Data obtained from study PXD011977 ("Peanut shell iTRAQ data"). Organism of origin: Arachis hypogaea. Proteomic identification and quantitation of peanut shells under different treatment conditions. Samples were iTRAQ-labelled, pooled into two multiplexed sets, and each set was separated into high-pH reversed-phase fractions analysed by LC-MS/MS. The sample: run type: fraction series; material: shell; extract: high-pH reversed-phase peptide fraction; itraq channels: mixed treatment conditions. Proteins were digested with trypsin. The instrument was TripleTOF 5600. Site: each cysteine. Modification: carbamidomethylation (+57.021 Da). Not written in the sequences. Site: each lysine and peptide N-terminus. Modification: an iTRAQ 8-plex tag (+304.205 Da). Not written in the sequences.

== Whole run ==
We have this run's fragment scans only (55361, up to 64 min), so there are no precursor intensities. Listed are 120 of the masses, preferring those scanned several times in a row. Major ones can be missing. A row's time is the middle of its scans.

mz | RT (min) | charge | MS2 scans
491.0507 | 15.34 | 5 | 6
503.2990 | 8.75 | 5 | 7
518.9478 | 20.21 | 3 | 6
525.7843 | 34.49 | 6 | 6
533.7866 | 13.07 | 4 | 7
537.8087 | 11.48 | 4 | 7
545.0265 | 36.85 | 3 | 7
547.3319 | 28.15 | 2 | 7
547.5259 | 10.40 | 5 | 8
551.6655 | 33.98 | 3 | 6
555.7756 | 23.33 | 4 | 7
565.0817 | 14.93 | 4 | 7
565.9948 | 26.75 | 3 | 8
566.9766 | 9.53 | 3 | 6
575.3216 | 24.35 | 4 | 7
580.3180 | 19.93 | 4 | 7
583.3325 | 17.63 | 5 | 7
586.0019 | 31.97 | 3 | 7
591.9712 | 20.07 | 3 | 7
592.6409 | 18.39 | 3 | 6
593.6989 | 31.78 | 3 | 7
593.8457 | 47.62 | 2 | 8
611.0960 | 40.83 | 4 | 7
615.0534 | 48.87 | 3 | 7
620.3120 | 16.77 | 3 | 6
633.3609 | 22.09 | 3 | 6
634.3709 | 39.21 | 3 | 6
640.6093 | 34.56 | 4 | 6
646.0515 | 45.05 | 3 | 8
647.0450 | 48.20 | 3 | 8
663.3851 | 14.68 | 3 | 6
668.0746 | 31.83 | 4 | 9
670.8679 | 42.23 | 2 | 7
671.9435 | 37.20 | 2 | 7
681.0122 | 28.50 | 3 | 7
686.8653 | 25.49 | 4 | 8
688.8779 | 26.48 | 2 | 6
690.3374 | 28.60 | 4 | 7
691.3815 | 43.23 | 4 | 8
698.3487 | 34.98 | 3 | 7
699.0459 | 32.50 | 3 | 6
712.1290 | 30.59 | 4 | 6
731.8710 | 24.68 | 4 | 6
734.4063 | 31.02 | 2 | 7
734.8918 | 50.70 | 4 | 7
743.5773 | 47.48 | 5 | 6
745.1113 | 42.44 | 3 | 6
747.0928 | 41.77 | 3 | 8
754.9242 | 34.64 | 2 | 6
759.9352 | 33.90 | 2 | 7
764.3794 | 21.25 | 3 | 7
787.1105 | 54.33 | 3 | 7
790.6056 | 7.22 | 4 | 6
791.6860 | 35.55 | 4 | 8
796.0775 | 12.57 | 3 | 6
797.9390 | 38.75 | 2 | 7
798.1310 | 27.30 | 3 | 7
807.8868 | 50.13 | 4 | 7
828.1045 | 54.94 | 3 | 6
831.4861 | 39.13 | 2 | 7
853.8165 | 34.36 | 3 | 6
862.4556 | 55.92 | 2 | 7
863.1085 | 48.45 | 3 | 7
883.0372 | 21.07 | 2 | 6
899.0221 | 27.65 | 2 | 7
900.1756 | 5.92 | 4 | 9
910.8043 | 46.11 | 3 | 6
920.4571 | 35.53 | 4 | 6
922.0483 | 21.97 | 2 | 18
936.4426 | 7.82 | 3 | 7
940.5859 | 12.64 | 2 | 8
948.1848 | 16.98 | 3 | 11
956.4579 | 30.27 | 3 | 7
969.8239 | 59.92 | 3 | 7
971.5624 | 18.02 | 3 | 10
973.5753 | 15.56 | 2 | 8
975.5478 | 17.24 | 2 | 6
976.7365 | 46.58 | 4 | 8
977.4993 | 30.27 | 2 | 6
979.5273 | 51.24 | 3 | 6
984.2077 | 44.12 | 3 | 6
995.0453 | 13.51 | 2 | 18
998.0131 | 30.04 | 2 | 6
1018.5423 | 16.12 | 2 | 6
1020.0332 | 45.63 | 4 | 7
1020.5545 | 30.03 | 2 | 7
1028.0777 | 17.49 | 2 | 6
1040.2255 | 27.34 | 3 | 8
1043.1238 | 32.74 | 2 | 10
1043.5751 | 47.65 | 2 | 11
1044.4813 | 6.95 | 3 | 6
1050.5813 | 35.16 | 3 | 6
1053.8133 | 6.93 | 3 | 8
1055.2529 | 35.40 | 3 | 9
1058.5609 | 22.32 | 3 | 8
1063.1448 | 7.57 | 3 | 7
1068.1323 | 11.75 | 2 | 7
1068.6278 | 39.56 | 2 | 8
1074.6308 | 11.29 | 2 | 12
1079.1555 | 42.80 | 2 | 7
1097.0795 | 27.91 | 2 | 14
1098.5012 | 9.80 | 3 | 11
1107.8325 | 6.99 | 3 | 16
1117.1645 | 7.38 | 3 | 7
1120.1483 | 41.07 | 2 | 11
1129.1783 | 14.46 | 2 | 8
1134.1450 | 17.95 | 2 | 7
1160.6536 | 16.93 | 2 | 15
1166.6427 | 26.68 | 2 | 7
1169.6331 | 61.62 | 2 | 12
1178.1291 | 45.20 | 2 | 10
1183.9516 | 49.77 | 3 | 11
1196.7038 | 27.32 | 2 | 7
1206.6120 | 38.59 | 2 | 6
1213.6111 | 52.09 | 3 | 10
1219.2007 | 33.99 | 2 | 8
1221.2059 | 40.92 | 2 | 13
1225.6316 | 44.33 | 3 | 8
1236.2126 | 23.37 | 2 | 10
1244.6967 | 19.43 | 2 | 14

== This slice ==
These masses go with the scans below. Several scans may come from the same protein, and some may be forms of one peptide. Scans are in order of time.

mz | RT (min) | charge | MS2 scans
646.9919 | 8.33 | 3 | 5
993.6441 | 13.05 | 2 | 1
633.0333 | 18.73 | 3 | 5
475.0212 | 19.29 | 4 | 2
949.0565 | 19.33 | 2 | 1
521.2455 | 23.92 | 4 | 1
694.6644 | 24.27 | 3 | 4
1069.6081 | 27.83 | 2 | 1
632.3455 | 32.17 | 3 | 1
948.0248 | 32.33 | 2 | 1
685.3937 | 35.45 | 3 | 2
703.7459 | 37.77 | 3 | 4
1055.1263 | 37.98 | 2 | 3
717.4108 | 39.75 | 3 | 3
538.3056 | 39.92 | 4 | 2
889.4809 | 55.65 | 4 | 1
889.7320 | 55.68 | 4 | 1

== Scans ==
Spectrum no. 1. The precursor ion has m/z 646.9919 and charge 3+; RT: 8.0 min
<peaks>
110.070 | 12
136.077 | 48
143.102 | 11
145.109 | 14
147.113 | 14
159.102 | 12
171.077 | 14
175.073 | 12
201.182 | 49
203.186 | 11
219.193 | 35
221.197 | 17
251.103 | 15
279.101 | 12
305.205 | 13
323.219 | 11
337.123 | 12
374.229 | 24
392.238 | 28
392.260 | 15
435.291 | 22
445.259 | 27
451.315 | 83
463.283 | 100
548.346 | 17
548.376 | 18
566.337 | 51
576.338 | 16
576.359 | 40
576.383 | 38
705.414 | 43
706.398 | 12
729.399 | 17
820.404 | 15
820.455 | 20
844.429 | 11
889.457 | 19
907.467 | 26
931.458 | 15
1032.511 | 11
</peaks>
Marked peaks: 451.315: y1 +K | 566.337: y2 +D | 729.399: y3 +Y | 844.429: y4 +D | 931.458: y5 +S | 1032.511: y6 +T | 392.238: b1 +S | 463.283: b2 +A | 576.359: b3 +I | 705.414: b4 +E | 907.467: b6 +N[Deamidated]S | 889.457: b6-H2O | 435.291: a2 | 548.376: a3 | 136.077: imm Y
Match: SAIEN[Deamidated]STSDYDK
Match probability: 0.85
Could also be: SAIENSTSDYDK isolated at M+1, 0.05
Source protein: Chaperonin CPN60-2 (Ahy_B09g098392, A0A444XRR7)

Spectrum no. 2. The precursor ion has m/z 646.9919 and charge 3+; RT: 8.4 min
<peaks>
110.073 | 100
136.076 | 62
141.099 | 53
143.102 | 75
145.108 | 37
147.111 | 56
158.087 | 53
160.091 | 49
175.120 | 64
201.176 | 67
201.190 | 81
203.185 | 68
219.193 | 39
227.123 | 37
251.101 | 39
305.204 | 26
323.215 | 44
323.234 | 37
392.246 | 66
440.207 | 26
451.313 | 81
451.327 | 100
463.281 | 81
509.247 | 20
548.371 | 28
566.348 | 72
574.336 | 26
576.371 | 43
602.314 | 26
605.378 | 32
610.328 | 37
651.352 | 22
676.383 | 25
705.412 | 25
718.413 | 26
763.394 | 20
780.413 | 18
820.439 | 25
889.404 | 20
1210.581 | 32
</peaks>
The same precursor as scan 1 and at about the same time. Shared peaks include that scan's b1, b2, b3, b4 and y2.
Marked peaks: 566.348: y2 +DK | 392.246: b1 +S | 463.281: b2 +A | 576.371: b3 +I | 705.412: b4 +E | 820.439: b5 +N[Deamidated] | 1210.581: b9 | 548.371: a3 | 136.076: imm Y
Match: SAIEN[Deamidated]STSDYDK
Match probability: 0.99
Could also be: none in contention
Source protein: Chaperonin CPN60-2 (Ahy_B09g098392, A0A444XRR7)

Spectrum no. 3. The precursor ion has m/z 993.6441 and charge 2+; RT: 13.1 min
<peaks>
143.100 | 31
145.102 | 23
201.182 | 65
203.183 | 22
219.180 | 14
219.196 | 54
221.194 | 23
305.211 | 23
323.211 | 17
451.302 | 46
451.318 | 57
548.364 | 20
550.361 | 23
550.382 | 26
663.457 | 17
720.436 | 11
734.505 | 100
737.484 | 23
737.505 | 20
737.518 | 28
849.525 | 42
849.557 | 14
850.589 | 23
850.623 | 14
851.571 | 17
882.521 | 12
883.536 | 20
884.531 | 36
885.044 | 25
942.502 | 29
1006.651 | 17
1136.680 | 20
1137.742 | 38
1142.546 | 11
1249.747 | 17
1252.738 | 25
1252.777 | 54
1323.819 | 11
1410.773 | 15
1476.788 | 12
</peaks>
Marked peaks: 451.318: y1 +K | 550.382: y2 +V | 734.505: y4 +AI | 849.525: y5 +N[Deamidated] | 1136.680: y8 +SSI | 1249.747: y9 +I | 737.518: b1 +K | 850.589: b2 +I | 1137.742: b5 +SSI | 1252.777: b6 +N[Deamidated] | 1323.819: b7 +A | 1006.651: b4-H2O | 305.211: tag ion
Match: KISSIN[Deamidated]AIVK
Match probability: 0.99
Could also be: none in contention
Source protein: Chaperonin CPN60-2 (Ahy_B09g098392, A0A444XRR7)

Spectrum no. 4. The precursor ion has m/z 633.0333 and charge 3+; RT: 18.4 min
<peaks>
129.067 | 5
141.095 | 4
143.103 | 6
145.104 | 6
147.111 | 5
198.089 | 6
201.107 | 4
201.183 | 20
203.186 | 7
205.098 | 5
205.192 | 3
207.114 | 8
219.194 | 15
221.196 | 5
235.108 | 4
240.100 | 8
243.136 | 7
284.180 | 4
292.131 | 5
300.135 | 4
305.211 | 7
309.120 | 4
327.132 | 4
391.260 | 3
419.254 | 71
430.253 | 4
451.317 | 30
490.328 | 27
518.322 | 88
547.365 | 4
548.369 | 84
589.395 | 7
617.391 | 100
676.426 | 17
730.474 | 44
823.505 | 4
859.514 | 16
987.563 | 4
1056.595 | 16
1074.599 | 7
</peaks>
Marked peaks: 451.317: y1 +K | 548.369: y2 +P | 676.426: y4 +GA | 419.254: b1 +N | 518.322: b2 +V | 617.391: b3 +V | 730.474: b4 +I | 859.514: b5 +E | 1074.599: b7 +QS | 1056.595: b7-H2O | 391.260: a1 | 490.328: a2 | 589.395: a3 | 129.067: int(GA) | 205.098: int(FG) | 207.114: int(SF-CO) | 235.108: int(SF) | 305.211: tag ion
Match: NVVIEQSFGAPK
Match probability: 0.99
Could also be: none in contention
Source protein: Chaperonin CPN60-2 (Ahy_B09g098392, A0A444XRR7)

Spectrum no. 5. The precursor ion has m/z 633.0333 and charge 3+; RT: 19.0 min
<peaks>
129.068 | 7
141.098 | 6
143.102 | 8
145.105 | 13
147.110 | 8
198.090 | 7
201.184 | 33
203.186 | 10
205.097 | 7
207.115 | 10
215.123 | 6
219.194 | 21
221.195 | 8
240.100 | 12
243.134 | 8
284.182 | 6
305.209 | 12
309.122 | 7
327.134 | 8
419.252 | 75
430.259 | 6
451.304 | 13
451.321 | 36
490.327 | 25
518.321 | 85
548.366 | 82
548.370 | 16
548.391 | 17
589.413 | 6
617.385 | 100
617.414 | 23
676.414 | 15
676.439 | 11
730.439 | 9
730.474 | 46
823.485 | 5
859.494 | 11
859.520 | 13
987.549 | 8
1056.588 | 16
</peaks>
Same precursor as scan 4. Shared peaks include scan 4's b1, b2, b3, b4, b5, y1, y2 and y4.
Marked peaks: 451.321: y1 +K | 548.370: y2 +P | 676.439: y4 +GA | 823.485: y5 +F | 419.252: b1 +N | 518.321: b2 +V | 617.385: b3 +V | 730.474: b4 +I | 859.520: b5 +E | 1056.588: b7-H2O | 490.327: a2 | 205.097: int(FG) | 243.134: int(IE) | 305.209: tag ion
Match: NVVIEQSFGAPK
Match probability: 0.99
Could also be: none in contention
Source protein: Chaperonin CPN60-2 (Ahy_B09g098392, A0A444XRR7)

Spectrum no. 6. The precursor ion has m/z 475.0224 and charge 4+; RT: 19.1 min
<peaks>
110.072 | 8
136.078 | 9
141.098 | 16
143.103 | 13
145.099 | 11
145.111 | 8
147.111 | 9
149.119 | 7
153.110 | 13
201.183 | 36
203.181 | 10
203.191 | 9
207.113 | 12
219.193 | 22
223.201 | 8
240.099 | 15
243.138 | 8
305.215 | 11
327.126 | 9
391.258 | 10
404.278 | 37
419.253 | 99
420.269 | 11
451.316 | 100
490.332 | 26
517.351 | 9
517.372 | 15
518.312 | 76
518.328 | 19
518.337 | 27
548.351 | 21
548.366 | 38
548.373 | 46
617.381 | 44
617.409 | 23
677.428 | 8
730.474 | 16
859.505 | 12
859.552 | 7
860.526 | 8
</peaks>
Same neutral mass as scan 4, in a different charge state. The peaks in common include scan 4's b1, b2, b3, b4, b5, y1 and y2.
Marked peaks: 451.316: y1 +K | 548.373: y2 +P | 419.253: b1 +N | 518.328: b2 +V | 617.381: b3 +V | 730.474: b4 +I | 859.505: b5 +E | 391.258: a1 | 490.332: a2
Match: NVVIEQSFGAPK
Match probability: 0.99
Could also be: none in contention
Source protein: Chaperonin CPN60-2 (Ahy_B09g098392, A0A444XRR7)

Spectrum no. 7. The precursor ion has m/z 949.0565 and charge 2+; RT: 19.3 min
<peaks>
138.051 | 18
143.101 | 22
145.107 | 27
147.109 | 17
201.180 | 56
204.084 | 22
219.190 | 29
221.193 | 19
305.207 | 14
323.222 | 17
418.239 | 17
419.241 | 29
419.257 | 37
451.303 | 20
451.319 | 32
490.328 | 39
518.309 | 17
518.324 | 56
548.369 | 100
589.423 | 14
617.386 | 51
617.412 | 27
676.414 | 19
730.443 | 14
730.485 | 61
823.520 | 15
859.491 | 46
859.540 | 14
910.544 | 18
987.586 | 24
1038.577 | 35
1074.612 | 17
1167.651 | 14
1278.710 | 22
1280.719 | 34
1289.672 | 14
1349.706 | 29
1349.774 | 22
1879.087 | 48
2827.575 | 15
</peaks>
The same neutral mass as scan 4, in a different charge state. Shared peaks include scan 4's b1, b2, b3, b4, b7, y1 and y2.
Marked peaks: 451.319: y1 +K | 548.369: y2 +P | 910.544: y6 | 1038.577: y7 +Q | 1167.651: y8 +E | 1280.719: y9 +I | 419.257: b1 +N | 518.324: b2 +V | 617.386: b3 +V | 730.485: b4 +I | 987.586: b6 +EQ | 1074.612: b7 +S | 1278.710: b9 +FG | 490.328: a2
Match: NVVIEQSFGAPK
Match probability: 0.99
Could also be: none in contention
Source protein: Chaperonin CPN60-2 (Ahy_B09g098392, A0A444XRR7)

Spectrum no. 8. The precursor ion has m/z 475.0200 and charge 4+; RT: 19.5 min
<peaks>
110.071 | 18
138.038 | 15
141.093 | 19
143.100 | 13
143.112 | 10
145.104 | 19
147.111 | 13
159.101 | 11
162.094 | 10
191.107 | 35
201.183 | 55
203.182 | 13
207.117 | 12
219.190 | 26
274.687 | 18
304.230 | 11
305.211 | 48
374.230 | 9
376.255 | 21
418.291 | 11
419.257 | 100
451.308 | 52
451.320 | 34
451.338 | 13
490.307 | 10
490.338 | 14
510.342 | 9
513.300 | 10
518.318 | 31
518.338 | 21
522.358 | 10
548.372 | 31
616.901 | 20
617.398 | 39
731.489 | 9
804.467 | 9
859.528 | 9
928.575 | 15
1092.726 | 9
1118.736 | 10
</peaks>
The same precursor as scan 6 and at about the same time. Shared peaks include that scan's b1, b2, y1 and y2.
Marked peaks: 451.320: y1 +K | 548.372: y2 +P | 274.687: y2^2 | 419.257: b1 +N | 518.318: b2 +V | 617.398: b3 +V | 859.528: b5 +IE | 490.338: a2 | 305.211: tag ion
Match: NVVIEQSFGAPK
Match probability: 0.99
Could also be: none in contention
Source protein: Chaperonin CPN60-2 (Ahy_B09g098392, A0A444XRR7)

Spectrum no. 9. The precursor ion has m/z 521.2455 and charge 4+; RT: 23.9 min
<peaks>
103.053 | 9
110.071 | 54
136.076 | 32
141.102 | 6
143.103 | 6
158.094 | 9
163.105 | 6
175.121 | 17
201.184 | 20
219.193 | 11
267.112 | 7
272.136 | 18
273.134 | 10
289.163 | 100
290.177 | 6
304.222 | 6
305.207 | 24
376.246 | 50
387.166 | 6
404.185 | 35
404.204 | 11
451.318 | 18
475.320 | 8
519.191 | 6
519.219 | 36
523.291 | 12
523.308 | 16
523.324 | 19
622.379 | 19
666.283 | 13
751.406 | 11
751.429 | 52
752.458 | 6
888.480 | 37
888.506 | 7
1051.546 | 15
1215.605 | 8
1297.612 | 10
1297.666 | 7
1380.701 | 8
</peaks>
Marked peaks: 175.121: y1 +R | 289.163: y2 +N | 404.185: y3 +N[Deamidated] | 519.219: y4 +D | 666.283: y5 +F | 376.246: b1 +A | 523.324: b2 +F | 622.379: b3 +V | 751.429: b4 +E | 888.480: b5 +H | 1051.546: b6 +Y | 158.094: y1-NH3 | 272.136: y2-NH3 | 387.166: y3-NH3 | 1297.666: b8-H2O | 110.071: imm H | 136.076: imm Y
Match: AFVEHYYTTFDN[Deamidated]NR
Match probability: 0.99
Could also be: none in contention
Source protein: histidine kinase (Ahy_A03g010155, A0A445DLE0)

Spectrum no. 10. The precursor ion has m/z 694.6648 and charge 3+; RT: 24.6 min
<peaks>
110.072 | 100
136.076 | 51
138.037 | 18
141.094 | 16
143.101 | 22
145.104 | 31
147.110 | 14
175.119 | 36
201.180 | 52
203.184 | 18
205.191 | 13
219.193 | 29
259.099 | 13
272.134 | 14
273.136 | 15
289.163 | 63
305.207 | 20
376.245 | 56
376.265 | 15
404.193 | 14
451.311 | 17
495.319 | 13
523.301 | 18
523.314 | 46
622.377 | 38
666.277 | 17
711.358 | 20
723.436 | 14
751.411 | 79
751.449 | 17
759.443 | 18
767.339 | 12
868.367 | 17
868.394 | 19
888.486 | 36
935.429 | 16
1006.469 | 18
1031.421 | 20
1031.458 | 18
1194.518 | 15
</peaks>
The same neutral mass as scan 9, at another charge. Recurring here: scan 9's b1, b2, b3, b5, y1, y2, y3 and y5.
Marked peaks: 175.119: y1 +R | 289.163: y2 +N | 404.193: y3 +N[Deamidated] | 666.277: y5 +FD | 767.339: y6 +T | 868.367: y7 +T | 1031.458: y8 +Y | 1194.518: y9 +Y | 376.245: b1 +A | 523.314: b2 +F | 622.377: b3 +V | 888.486: b5 +EH | 272.134: y2-NH3 | 495.319: a2 | 110.072: imm H | 136.076: imm Y
Match: AFVEHYYTTFDN[Deamidated]NR
Match probability: 0.98
Could also be: none in contention
Source protein: histidine kinase (Ahy_A03g010155, A0A445DLE0)

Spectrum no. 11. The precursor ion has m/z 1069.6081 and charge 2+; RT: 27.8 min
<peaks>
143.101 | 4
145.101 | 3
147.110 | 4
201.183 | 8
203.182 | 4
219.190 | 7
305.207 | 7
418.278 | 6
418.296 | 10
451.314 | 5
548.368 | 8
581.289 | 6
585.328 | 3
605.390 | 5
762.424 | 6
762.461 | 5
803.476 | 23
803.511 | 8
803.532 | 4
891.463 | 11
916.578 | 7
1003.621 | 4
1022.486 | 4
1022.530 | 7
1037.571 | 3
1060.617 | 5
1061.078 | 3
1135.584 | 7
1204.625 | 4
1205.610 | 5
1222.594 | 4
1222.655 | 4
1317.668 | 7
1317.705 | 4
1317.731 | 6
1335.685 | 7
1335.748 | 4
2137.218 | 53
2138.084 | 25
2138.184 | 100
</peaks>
Marked peaks: 451.314: y1 +K | 548.368: y2 +P | 605.390: y3 +G | 916.578: y6 +LPT | 1003.621: y7 +S | 418.296: b1 +L | 762.424: b4 +TQD | 891.463: b5 +E | 1022.530: b6 +M | 1135.584: b7 +L | 1204.625: b8-H2O | 1205.610: b8-NH3 | 1317.705: b9-H2O | 1060.617: p-H2O^2 | 1061.078: p-NH3^2 | 2138.184: p
Match: LTQDEMLSLPTGPK
Match probability: 0.99
Could also be: none in contention
Source protein: Uncharacterized protein (Ahy_A03g010635, A0A445DN07)

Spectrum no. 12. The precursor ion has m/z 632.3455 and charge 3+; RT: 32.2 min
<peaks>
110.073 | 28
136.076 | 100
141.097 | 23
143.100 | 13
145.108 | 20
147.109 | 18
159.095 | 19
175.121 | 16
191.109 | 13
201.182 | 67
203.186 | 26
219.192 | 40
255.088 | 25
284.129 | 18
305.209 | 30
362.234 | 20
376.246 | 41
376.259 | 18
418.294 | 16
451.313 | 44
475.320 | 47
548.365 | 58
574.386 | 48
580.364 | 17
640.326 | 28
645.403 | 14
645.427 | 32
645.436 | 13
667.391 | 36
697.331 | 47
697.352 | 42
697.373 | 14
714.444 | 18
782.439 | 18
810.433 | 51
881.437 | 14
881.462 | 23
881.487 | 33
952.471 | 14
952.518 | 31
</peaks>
Marked peaks: 451.313: y1 +K | 580.364: y2 +E | 667.391: y3 +S | 362.234: b1 +G | 640.326: b3 +YD | 697.352: b4 +G | 810.433: b5 +L | 881.462: b6 +A | 952.518: b7 +A | 782.439: a5 | 136.076: imm Y
Match: GYDGLAAYLSEK
Match probability: 0.99
Could also be: none in contention
Source protein: CG-1 domain-containing protein (Ahy_Scaffold6g108148, A0A444WPP0)

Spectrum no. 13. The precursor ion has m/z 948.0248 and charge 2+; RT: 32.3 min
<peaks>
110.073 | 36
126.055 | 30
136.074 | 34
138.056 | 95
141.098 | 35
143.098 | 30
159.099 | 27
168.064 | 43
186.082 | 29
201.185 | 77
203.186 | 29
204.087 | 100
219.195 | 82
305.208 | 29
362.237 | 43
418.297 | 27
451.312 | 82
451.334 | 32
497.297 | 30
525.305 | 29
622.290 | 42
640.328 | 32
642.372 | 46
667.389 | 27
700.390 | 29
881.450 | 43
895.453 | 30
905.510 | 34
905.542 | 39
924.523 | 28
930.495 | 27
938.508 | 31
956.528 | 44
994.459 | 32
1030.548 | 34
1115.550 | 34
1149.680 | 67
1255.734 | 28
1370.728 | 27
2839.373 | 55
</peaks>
Same neutral mass as scan 12, at another charge and at about the same time. Recurring here: scan 12's b1, b3, b6, y1 and y3.
Marked peaks: 451.312: y1 +K | 667.389: y3 +SE | 1255.734: y9 | 1370.728: y10 +D | 362.237: b1 +G | 525.305: b2 +Y | 640.328: b3 +D | 881.450: b6 +GLA | 1115.550: b8 +AY | 497.297: a2 | 136.074: imm Y
Match: GYDGLAAYLSEK
Match probability: 0.99
Could also be: none in contention
Source protein: CG-1 domain-containing protein (Ahy_Scaffold6g108148, A0A444WPP0)

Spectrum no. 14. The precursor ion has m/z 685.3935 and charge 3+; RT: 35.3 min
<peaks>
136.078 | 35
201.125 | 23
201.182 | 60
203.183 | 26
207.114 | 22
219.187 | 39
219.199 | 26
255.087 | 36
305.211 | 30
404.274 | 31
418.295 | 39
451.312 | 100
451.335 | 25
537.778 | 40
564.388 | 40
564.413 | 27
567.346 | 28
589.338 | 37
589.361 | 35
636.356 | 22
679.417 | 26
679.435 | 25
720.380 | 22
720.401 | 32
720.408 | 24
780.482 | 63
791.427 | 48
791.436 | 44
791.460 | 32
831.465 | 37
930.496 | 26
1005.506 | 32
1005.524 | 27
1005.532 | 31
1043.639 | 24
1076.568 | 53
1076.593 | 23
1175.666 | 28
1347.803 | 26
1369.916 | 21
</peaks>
Marked peaks: 451.312: y1 +K | 679.435: y3 +N[Deamidated]L | 780.482: y4 +T | 589.361: b3 +GIN | 720.401: b4 +M | 791.436: b5 +A | 1005.532: b7 +VD | 1076.568: b8 +A | 305.211: tag ion
Match: GINMAVDAVVTN[Deamidated]LK
Match probability: 0.95
Could also be: none in contention
Source protein: Chaperonin CPN60-2 (Ahy_B09g098392, A0A444XRR7)

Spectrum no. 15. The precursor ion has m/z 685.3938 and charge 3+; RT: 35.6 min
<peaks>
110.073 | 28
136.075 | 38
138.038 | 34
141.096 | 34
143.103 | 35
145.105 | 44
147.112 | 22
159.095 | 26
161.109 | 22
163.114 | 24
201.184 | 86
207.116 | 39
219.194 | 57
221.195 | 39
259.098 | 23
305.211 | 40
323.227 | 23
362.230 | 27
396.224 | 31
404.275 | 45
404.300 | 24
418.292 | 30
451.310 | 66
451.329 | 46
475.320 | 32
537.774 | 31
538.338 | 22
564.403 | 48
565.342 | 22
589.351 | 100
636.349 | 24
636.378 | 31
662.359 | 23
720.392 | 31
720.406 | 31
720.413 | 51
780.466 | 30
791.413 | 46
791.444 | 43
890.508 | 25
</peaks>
The same precursor as scan 14 and at about the same time. Recurring here: that scan's b3, b4, b5, y1 and y4.
Marked peaks: 451.310: y1 +K | 564.403: y2 +L | 780.466: y4 +TN[Deamidated] | 362.230: b1 +G | 475.320: b2 +I | 589.351: b3 +N | 720.406: b4 +M | 791.444: b5 +A | 890.508: b6 +V | 305.211: tag ion
Match: GINMAVDAVVTN[Deamidated]LK
Match probability: 0.90
Could also be: GINMAVDAVVTNLK isolated at M+1, 0.05
Source protein: Chaperonin CPN60-2 (Ahy_B09g098392, A0A444XRR7)

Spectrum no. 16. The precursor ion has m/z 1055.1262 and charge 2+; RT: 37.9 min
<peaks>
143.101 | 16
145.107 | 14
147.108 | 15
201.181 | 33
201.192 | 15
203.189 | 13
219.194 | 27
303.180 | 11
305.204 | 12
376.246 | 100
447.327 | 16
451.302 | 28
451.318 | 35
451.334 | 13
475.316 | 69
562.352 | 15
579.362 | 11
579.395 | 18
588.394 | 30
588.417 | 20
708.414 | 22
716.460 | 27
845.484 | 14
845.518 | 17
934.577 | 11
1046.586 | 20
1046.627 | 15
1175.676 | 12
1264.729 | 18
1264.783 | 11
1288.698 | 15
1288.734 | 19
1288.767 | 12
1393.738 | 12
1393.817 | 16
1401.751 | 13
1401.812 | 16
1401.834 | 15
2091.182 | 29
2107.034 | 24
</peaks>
Marked peaks: 451.318: y1 +K | 579.362: y2 +Q | 708.414: y3 +E | 934.577: y5 +LI | 1264.729: y8 +TTQ | 376.246: b1 +A | 475.316: b2 +V | 588.394: b3 +L | 716.460: b4 +Q | 845.518: b5 +E | 1175.676: b8 +TTQ | 1288.734: b9 +L | 1401.834: b10 +I | 562.352: y2-NH3 | 447.327: a2 | 1046.627: p-NH3^2
Match: AVLQETTQLIEQK
Match probability: 0.99
Could also be: none in contention
Source protein: Putative serine protease (DS421_19g670170, A0A6B9VEQ8)

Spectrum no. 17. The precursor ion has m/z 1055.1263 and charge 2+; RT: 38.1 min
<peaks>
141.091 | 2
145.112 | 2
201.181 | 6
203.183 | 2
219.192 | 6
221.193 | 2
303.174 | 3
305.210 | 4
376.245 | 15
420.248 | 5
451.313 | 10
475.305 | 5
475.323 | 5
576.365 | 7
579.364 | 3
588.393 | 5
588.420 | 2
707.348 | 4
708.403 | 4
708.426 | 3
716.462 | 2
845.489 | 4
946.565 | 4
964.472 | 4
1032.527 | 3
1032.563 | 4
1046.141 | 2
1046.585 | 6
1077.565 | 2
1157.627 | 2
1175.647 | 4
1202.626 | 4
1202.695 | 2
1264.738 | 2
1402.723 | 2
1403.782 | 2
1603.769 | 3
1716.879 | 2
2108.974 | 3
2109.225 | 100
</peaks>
Same precursor as scan 16 and at about the same time. Shared peaks include that scan's b1, b2, b3, b4, y1, y2, y3 and y8.
Marked peaks: 451.313: y1 +K | 579.364: y2 +Q | 708.426: y3 +E | 1264.738: y8 | 376.245: b1 +A | 475.323: b2 +V | 588.393: b3 +L | 716.462: b4 +Q | 845.489: b5 +E | 946.565: b6 +T | 1175.647: b8 +TQ | 1157.627: b8-H2O | 1046.585: p-NH3^2 | 2109.225: p | 305.210: tag ion
Match: AVLQETTQLIEQK
Match probability: 0.99
Could also be: none in contention
Source protein: Putative serine protease (DS421_19g670170, A0A6B9VEQ8)

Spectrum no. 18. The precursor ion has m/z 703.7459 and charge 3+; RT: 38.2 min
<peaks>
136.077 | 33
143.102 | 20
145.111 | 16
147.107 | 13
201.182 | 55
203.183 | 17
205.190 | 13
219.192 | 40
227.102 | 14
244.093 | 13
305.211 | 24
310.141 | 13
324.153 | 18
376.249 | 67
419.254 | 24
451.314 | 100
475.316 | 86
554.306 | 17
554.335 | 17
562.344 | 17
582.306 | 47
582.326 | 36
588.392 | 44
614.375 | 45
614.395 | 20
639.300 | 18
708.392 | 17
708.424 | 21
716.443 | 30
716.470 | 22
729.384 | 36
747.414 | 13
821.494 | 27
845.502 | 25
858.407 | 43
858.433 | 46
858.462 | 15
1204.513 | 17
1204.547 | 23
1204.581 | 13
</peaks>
The same neutral mass as scan 16, in a different charge state and at about the same time. Recurring here: scan 16's b1, b2, b3, b4, b5, y1 and y3.
Marked peaks: 451.314: y1 +K | 708.424: y3 +EQ | 821.494: y4 +I | 376.249: b1 +A | 475.316: b2 +V | 588.392: b3 +L | 716.470: b4 +Q | 845.502: b5 +E | 562.344: y2-NH3 | 305.211: tag ion
Match: AVLQETTQLIEQK
Match probability: 0.99
Could also be: none in contention
Source protein: Putative serine protease (DS421_19g670170, A0A6B9VEQ8)

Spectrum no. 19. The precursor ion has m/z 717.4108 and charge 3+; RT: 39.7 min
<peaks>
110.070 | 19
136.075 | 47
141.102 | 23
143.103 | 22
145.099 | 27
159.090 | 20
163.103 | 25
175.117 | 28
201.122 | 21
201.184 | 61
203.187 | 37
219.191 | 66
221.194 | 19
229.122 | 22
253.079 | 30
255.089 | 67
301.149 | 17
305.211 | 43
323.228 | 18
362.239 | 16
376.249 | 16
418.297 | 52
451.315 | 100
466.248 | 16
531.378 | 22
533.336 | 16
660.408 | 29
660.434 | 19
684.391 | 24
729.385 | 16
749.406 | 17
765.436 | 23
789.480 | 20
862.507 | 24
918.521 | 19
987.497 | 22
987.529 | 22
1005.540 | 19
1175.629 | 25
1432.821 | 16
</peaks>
Marked peaks: 451.315: y1 +K | 862.507: y4 +PWQ | 418.297: b1 +L | 531.378: b2 +L | 660.434: b3 +E | 789.480: b4 +E | 918.521: b5 +E | 1005.540: b6 +S | 1175.629: b8 +VA | 987.529: b6-H2O | 159.090: imm W | 305.211: tag ion
Match: LLEEESVAIPWQK
Match probability: 0.99
Could also be: none in contention
Source protein: TauD/TfdA-like domain-containing protein (Ahy_B08g094427, A0A444Y8W7)

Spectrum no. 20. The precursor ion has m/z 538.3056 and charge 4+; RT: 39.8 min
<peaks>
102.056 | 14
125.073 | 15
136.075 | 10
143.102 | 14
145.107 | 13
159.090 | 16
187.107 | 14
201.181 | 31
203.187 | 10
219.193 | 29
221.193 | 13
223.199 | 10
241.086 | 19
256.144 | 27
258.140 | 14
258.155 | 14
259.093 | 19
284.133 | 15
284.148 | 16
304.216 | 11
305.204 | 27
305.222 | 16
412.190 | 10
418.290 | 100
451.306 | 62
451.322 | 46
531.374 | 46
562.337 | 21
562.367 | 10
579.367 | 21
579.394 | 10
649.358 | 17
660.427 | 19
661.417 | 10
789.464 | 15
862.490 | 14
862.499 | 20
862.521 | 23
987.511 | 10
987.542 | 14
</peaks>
The same neutral mass as scan 19, at another charge and at about the same time. The peaks in common include that scan's b1, b2, b3, b4, y1 and y4.
Marked peaks: 451.322: y1 +K | 579.367: y2 +Q | 862.499: y4 +PW | 418.290: b1 +L | 531.374: b2 +L | 660.427: b3 +E | 789.464: b4 +E | 562.337: y2-NH3 | 987.542: b6-H2O | 258.140: int(SVA) | 412.190: int(PWQ) | 159.090: imm W
Match: LLEEESVAIPWQK
Match probability: 0.99
Could also be: none in contention
Source protein: TauD/TfdA-like domain-containing protein (Ahy_B08g094427, A0A444Y8W7)

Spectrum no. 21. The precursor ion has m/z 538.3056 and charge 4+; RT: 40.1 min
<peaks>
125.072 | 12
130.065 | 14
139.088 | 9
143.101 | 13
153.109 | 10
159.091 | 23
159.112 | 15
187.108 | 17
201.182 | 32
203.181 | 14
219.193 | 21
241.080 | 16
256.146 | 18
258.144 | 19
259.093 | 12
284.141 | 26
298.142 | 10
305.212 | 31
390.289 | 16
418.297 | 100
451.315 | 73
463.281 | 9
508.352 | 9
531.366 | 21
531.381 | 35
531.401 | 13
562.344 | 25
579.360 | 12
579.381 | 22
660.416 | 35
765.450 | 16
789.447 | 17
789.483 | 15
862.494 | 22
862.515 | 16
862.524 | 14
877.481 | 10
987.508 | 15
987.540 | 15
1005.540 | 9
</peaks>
Same precursor as scan 20 and at about the same time. Recurring here: scan 20's b1, b2, b3, y1, y2 and y4.
Marked peaks: 451.315: y1 +K | 579.381: y2 +Q | 765.450: y3 +W | 862.515: y4 +P | 418.297: b1 +L | 531.381: b2 +L | 660.416: b3 +E | 1005.540: b6 +EES | 562.344: y2-NH3 | 987.540: b6-H2O | 159.112: int(SV-CO) | 187.108: int(SV) | 241.080: int(EE-H2O) | 256.146: int(PW-CO) | 258.144: int(SVA) | 259.093: int(EE) | 284.141: int(PW) | 159.091: imm W | 305.212: tag ion
Match: LLEEESVAIPWQK
Match probability: 0.99
Could also be: none in contention
Source protein: TauD/TfdA-like domain-containing protein (Ahy_B08g094427, A0A444Y8W7)

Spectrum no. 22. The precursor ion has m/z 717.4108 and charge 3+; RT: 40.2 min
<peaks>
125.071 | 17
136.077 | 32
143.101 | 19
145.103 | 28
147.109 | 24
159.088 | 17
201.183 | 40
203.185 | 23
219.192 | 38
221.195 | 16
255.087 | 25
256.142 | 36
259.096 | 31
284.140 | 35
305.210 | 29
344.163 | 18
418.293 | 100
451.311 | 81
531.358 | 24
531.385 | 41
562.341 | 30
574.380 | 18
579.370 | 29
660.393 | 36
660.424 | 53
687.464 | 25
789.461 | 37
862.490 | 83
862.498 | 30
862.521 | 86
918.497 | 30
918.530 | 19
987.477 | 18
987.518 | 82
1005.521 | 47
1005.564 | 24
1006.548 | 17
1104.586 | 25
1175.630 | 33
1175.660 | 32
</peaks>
The same precursor as scan 19 and at about the same time. Shared peaks include that scan's b1, b2, b3, b6, y1 and y4.
Marked peaks: 451.311: y1 +K | 579.370: y2 +Q | 862.498: y4 +PW | 418.293: b1 +L | 531.385: b2 +L | 660.424: b3 +E | 789.461: b4 +E | 918.497: b5 +E | 1005.521: b6 +S | 1104.586: b7 +V | 1175.660: b8 +A | 562.341: y2-NH3 | 987.518: b6-H2O | 159.088: imm W | 305.210: tag ion
Match: LLEEESVAIPWQK
Match probability: 0.99
Could also be: none in contention
Source protein: TauD/TfdA-like domain-containing protein (Ahy_B08g094427, A0A444Y8W7)

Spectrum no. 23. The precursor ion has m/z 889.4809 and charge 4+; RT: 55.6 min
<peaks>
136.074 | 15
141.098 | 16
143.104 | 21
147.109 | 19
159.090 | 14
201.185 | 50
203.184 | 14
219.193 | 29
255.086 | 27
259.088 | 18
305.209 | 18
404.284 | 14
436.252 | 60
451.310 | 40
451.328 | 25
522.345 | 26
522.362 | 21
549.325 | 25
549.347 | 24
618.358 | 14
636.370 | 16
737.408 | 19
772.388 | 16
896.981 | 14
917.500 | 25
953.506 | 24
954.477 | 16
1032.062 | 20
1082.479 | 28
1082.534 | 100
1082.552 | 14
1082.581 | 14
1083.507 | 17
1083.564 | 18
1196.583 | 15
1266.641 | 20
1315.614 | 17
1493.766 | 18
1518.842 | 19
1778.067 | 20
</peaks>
Marked peaks: 451.310: y1 +K | 522.362: y2 +A | 436.252: b1 +M | 549.347: b2 +I | 636.370: b3 +S | 737.408: b4 +T | 953.506: b6 +SE | 1082.534: b7 +E | 1266.641: b9 +IA | 1493.766: b11 +QV | 618.358: b3-H2O
Match: MISTSEEIAQVGTISANGEREIGELIAK
Match probability: 0.90
Could also be: none in contention
Source protein: Chaperonin CPN60-2 (Ahy_B09g098392, A0A444XRR7)

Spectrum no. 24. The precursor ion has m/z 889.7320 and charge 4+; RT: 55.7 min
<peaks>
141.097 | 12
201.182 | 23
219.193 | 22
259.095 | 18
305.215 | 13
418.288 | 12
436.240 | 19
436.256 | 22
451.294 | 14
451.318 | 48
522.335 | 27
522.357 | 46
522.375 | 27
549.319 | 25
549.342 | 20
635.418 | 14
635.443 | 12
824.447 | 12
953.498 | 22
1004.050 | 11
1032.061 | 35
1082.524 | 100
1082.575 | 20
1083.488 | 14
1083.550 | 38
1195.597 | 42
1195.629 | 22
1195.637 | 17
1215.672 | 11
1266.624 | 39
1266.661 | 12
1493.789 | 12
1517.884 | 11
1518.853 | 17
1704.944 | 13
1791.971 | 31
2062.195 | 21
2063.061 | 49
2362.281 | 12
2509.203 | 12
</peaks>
Relative to scan 23, this peptide measures about 1.00 Da heavier. Recurring here: that scan's b1, b2, b6, b7, b9, b11, y1 and y2.
Marked peaks: 451.318: y1 +K | 522.357: y2 +A | 635.443: y3 +I | 1518.853: y11 | 1704.944: y13 +AN[Deamidated] | 1791.971: y14 +S | 1032.061: y17^2 +GTI | 436.256: b1 +M | 549.342: b2 +I | 824.447: b5 +STS | 953.498: b6 +E | 1082.524: b7 +E | 1195.629: b8 +I | 1266.661: b9 +A | 1493.789: b11 +QV | 2509.203: b21 | 259.095: int(EE) | 305.215: tag ion
Match: MISTSEEIAQVGTISAN[Deamidated]GEREIGELIAK
Match probability: 0.80
Could also be: none in contention
Source protein: Chaperonin CPN60-2 (Ahy_B09g098392, A0A444XRR7), if the peptide is right

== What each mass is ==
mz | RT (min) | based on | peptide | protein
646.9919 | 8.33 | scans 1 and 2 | SAIEN[Deamidated]STSDYDK | Chaperonin CPN60-2 (A0A444XRR7)
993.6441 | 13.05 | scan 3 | KISSIN[Deamidated]AIVK | Chaperonin CPN60-2 (A0A444XRR7)
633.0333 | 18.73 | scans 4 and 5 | NVVIEQSFGAPK | Chaperonin CPN60-2 (A0A444XRR7)
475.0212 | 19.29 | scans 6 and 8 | NVVIEQSFGAPK | Chaperonin CPN60-2 (A0A444XRR7)
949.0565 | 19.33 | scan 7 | NVVIEQSFGAPK | Chaperonin CPN60-2 (A0A444XRR7)
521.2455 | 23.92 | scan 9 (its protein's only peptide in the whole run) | AFVEHYYTTFDN[Deamidated]NR | histidine kinase (A0A445DLE0) (rests on one peptide)
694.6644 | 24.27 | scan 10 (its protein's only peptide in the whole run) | AFVEHYYTTFDN[Deamidated]NR | histidine kinase (A0A445DLE0) (rests on one peptide)
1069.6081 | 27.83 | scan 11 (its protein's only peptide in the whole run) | LTQDEMLSLPTGPK | Uncharacterized protein (A0A445DN07) (rests on one peptide)
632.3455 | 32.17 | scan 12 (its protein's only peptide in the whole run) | GYDGLAAYLSEK | CG-1 domain-containing protein (A0A444WPP0) (rests on one peptide)
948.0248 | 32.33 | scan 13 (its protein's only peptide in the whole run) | GYDGLAAYLSEK | CG-1 domain-containing protein (A0A444WPP0) (rests on one peptide)
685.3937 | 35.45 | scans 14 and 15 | GINMAVDAVVTN[Deamidated]LK | Chaperonin CPN60-2 (A0A444XRR7)
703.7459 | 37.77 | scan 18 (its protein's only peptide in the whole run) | AVLQETTQLIEQK | Putative serine protease (A0A6B9VEQ8) (rests on one peptide)
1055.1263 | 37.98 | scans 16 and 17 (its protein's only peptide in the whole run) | AVLQETTQLIEQK | Putative serine protease (A0A6B9VEQ8) (rests on one peptide)
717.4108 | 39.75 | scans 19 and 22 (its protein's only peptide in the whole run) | LLEEESVAIPWQK | TauD/TfdA-like domain-containing protein (A0A444Y8W7) (rests on one peptide)
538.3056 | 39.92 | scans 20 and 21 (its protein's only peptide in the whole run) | LLEEESVAIPWQK | TauD/TfdA-like domain-containing protein (A0A444Y8W7) (rests on one peptide)
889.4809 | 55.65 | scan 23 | MISTSEEIAQVGTISANGEREIGELIAK | Chaperonin CPN60-2 (A0A444XRR7)
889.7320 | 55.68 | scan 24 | MISTSEEIAQVGTISAN[Deamidated]GEREIGELIAK (uncertain) | Chaperonin CPN60-2 (A0A444XRR7), if the peptide is right

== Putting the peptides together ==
- Scans 1, 2, 3, 4, 5, 6, 7, 8, 14, 15 and 23: 5 peptides of Chaperonin CPN60-2 (Ahy_B09g098392, A0A444XRR7). These scans cover residues 68-79, 150-163, 168-195, 257-266 and 382-393 of its 580 residues. Scan 24 may belong here too.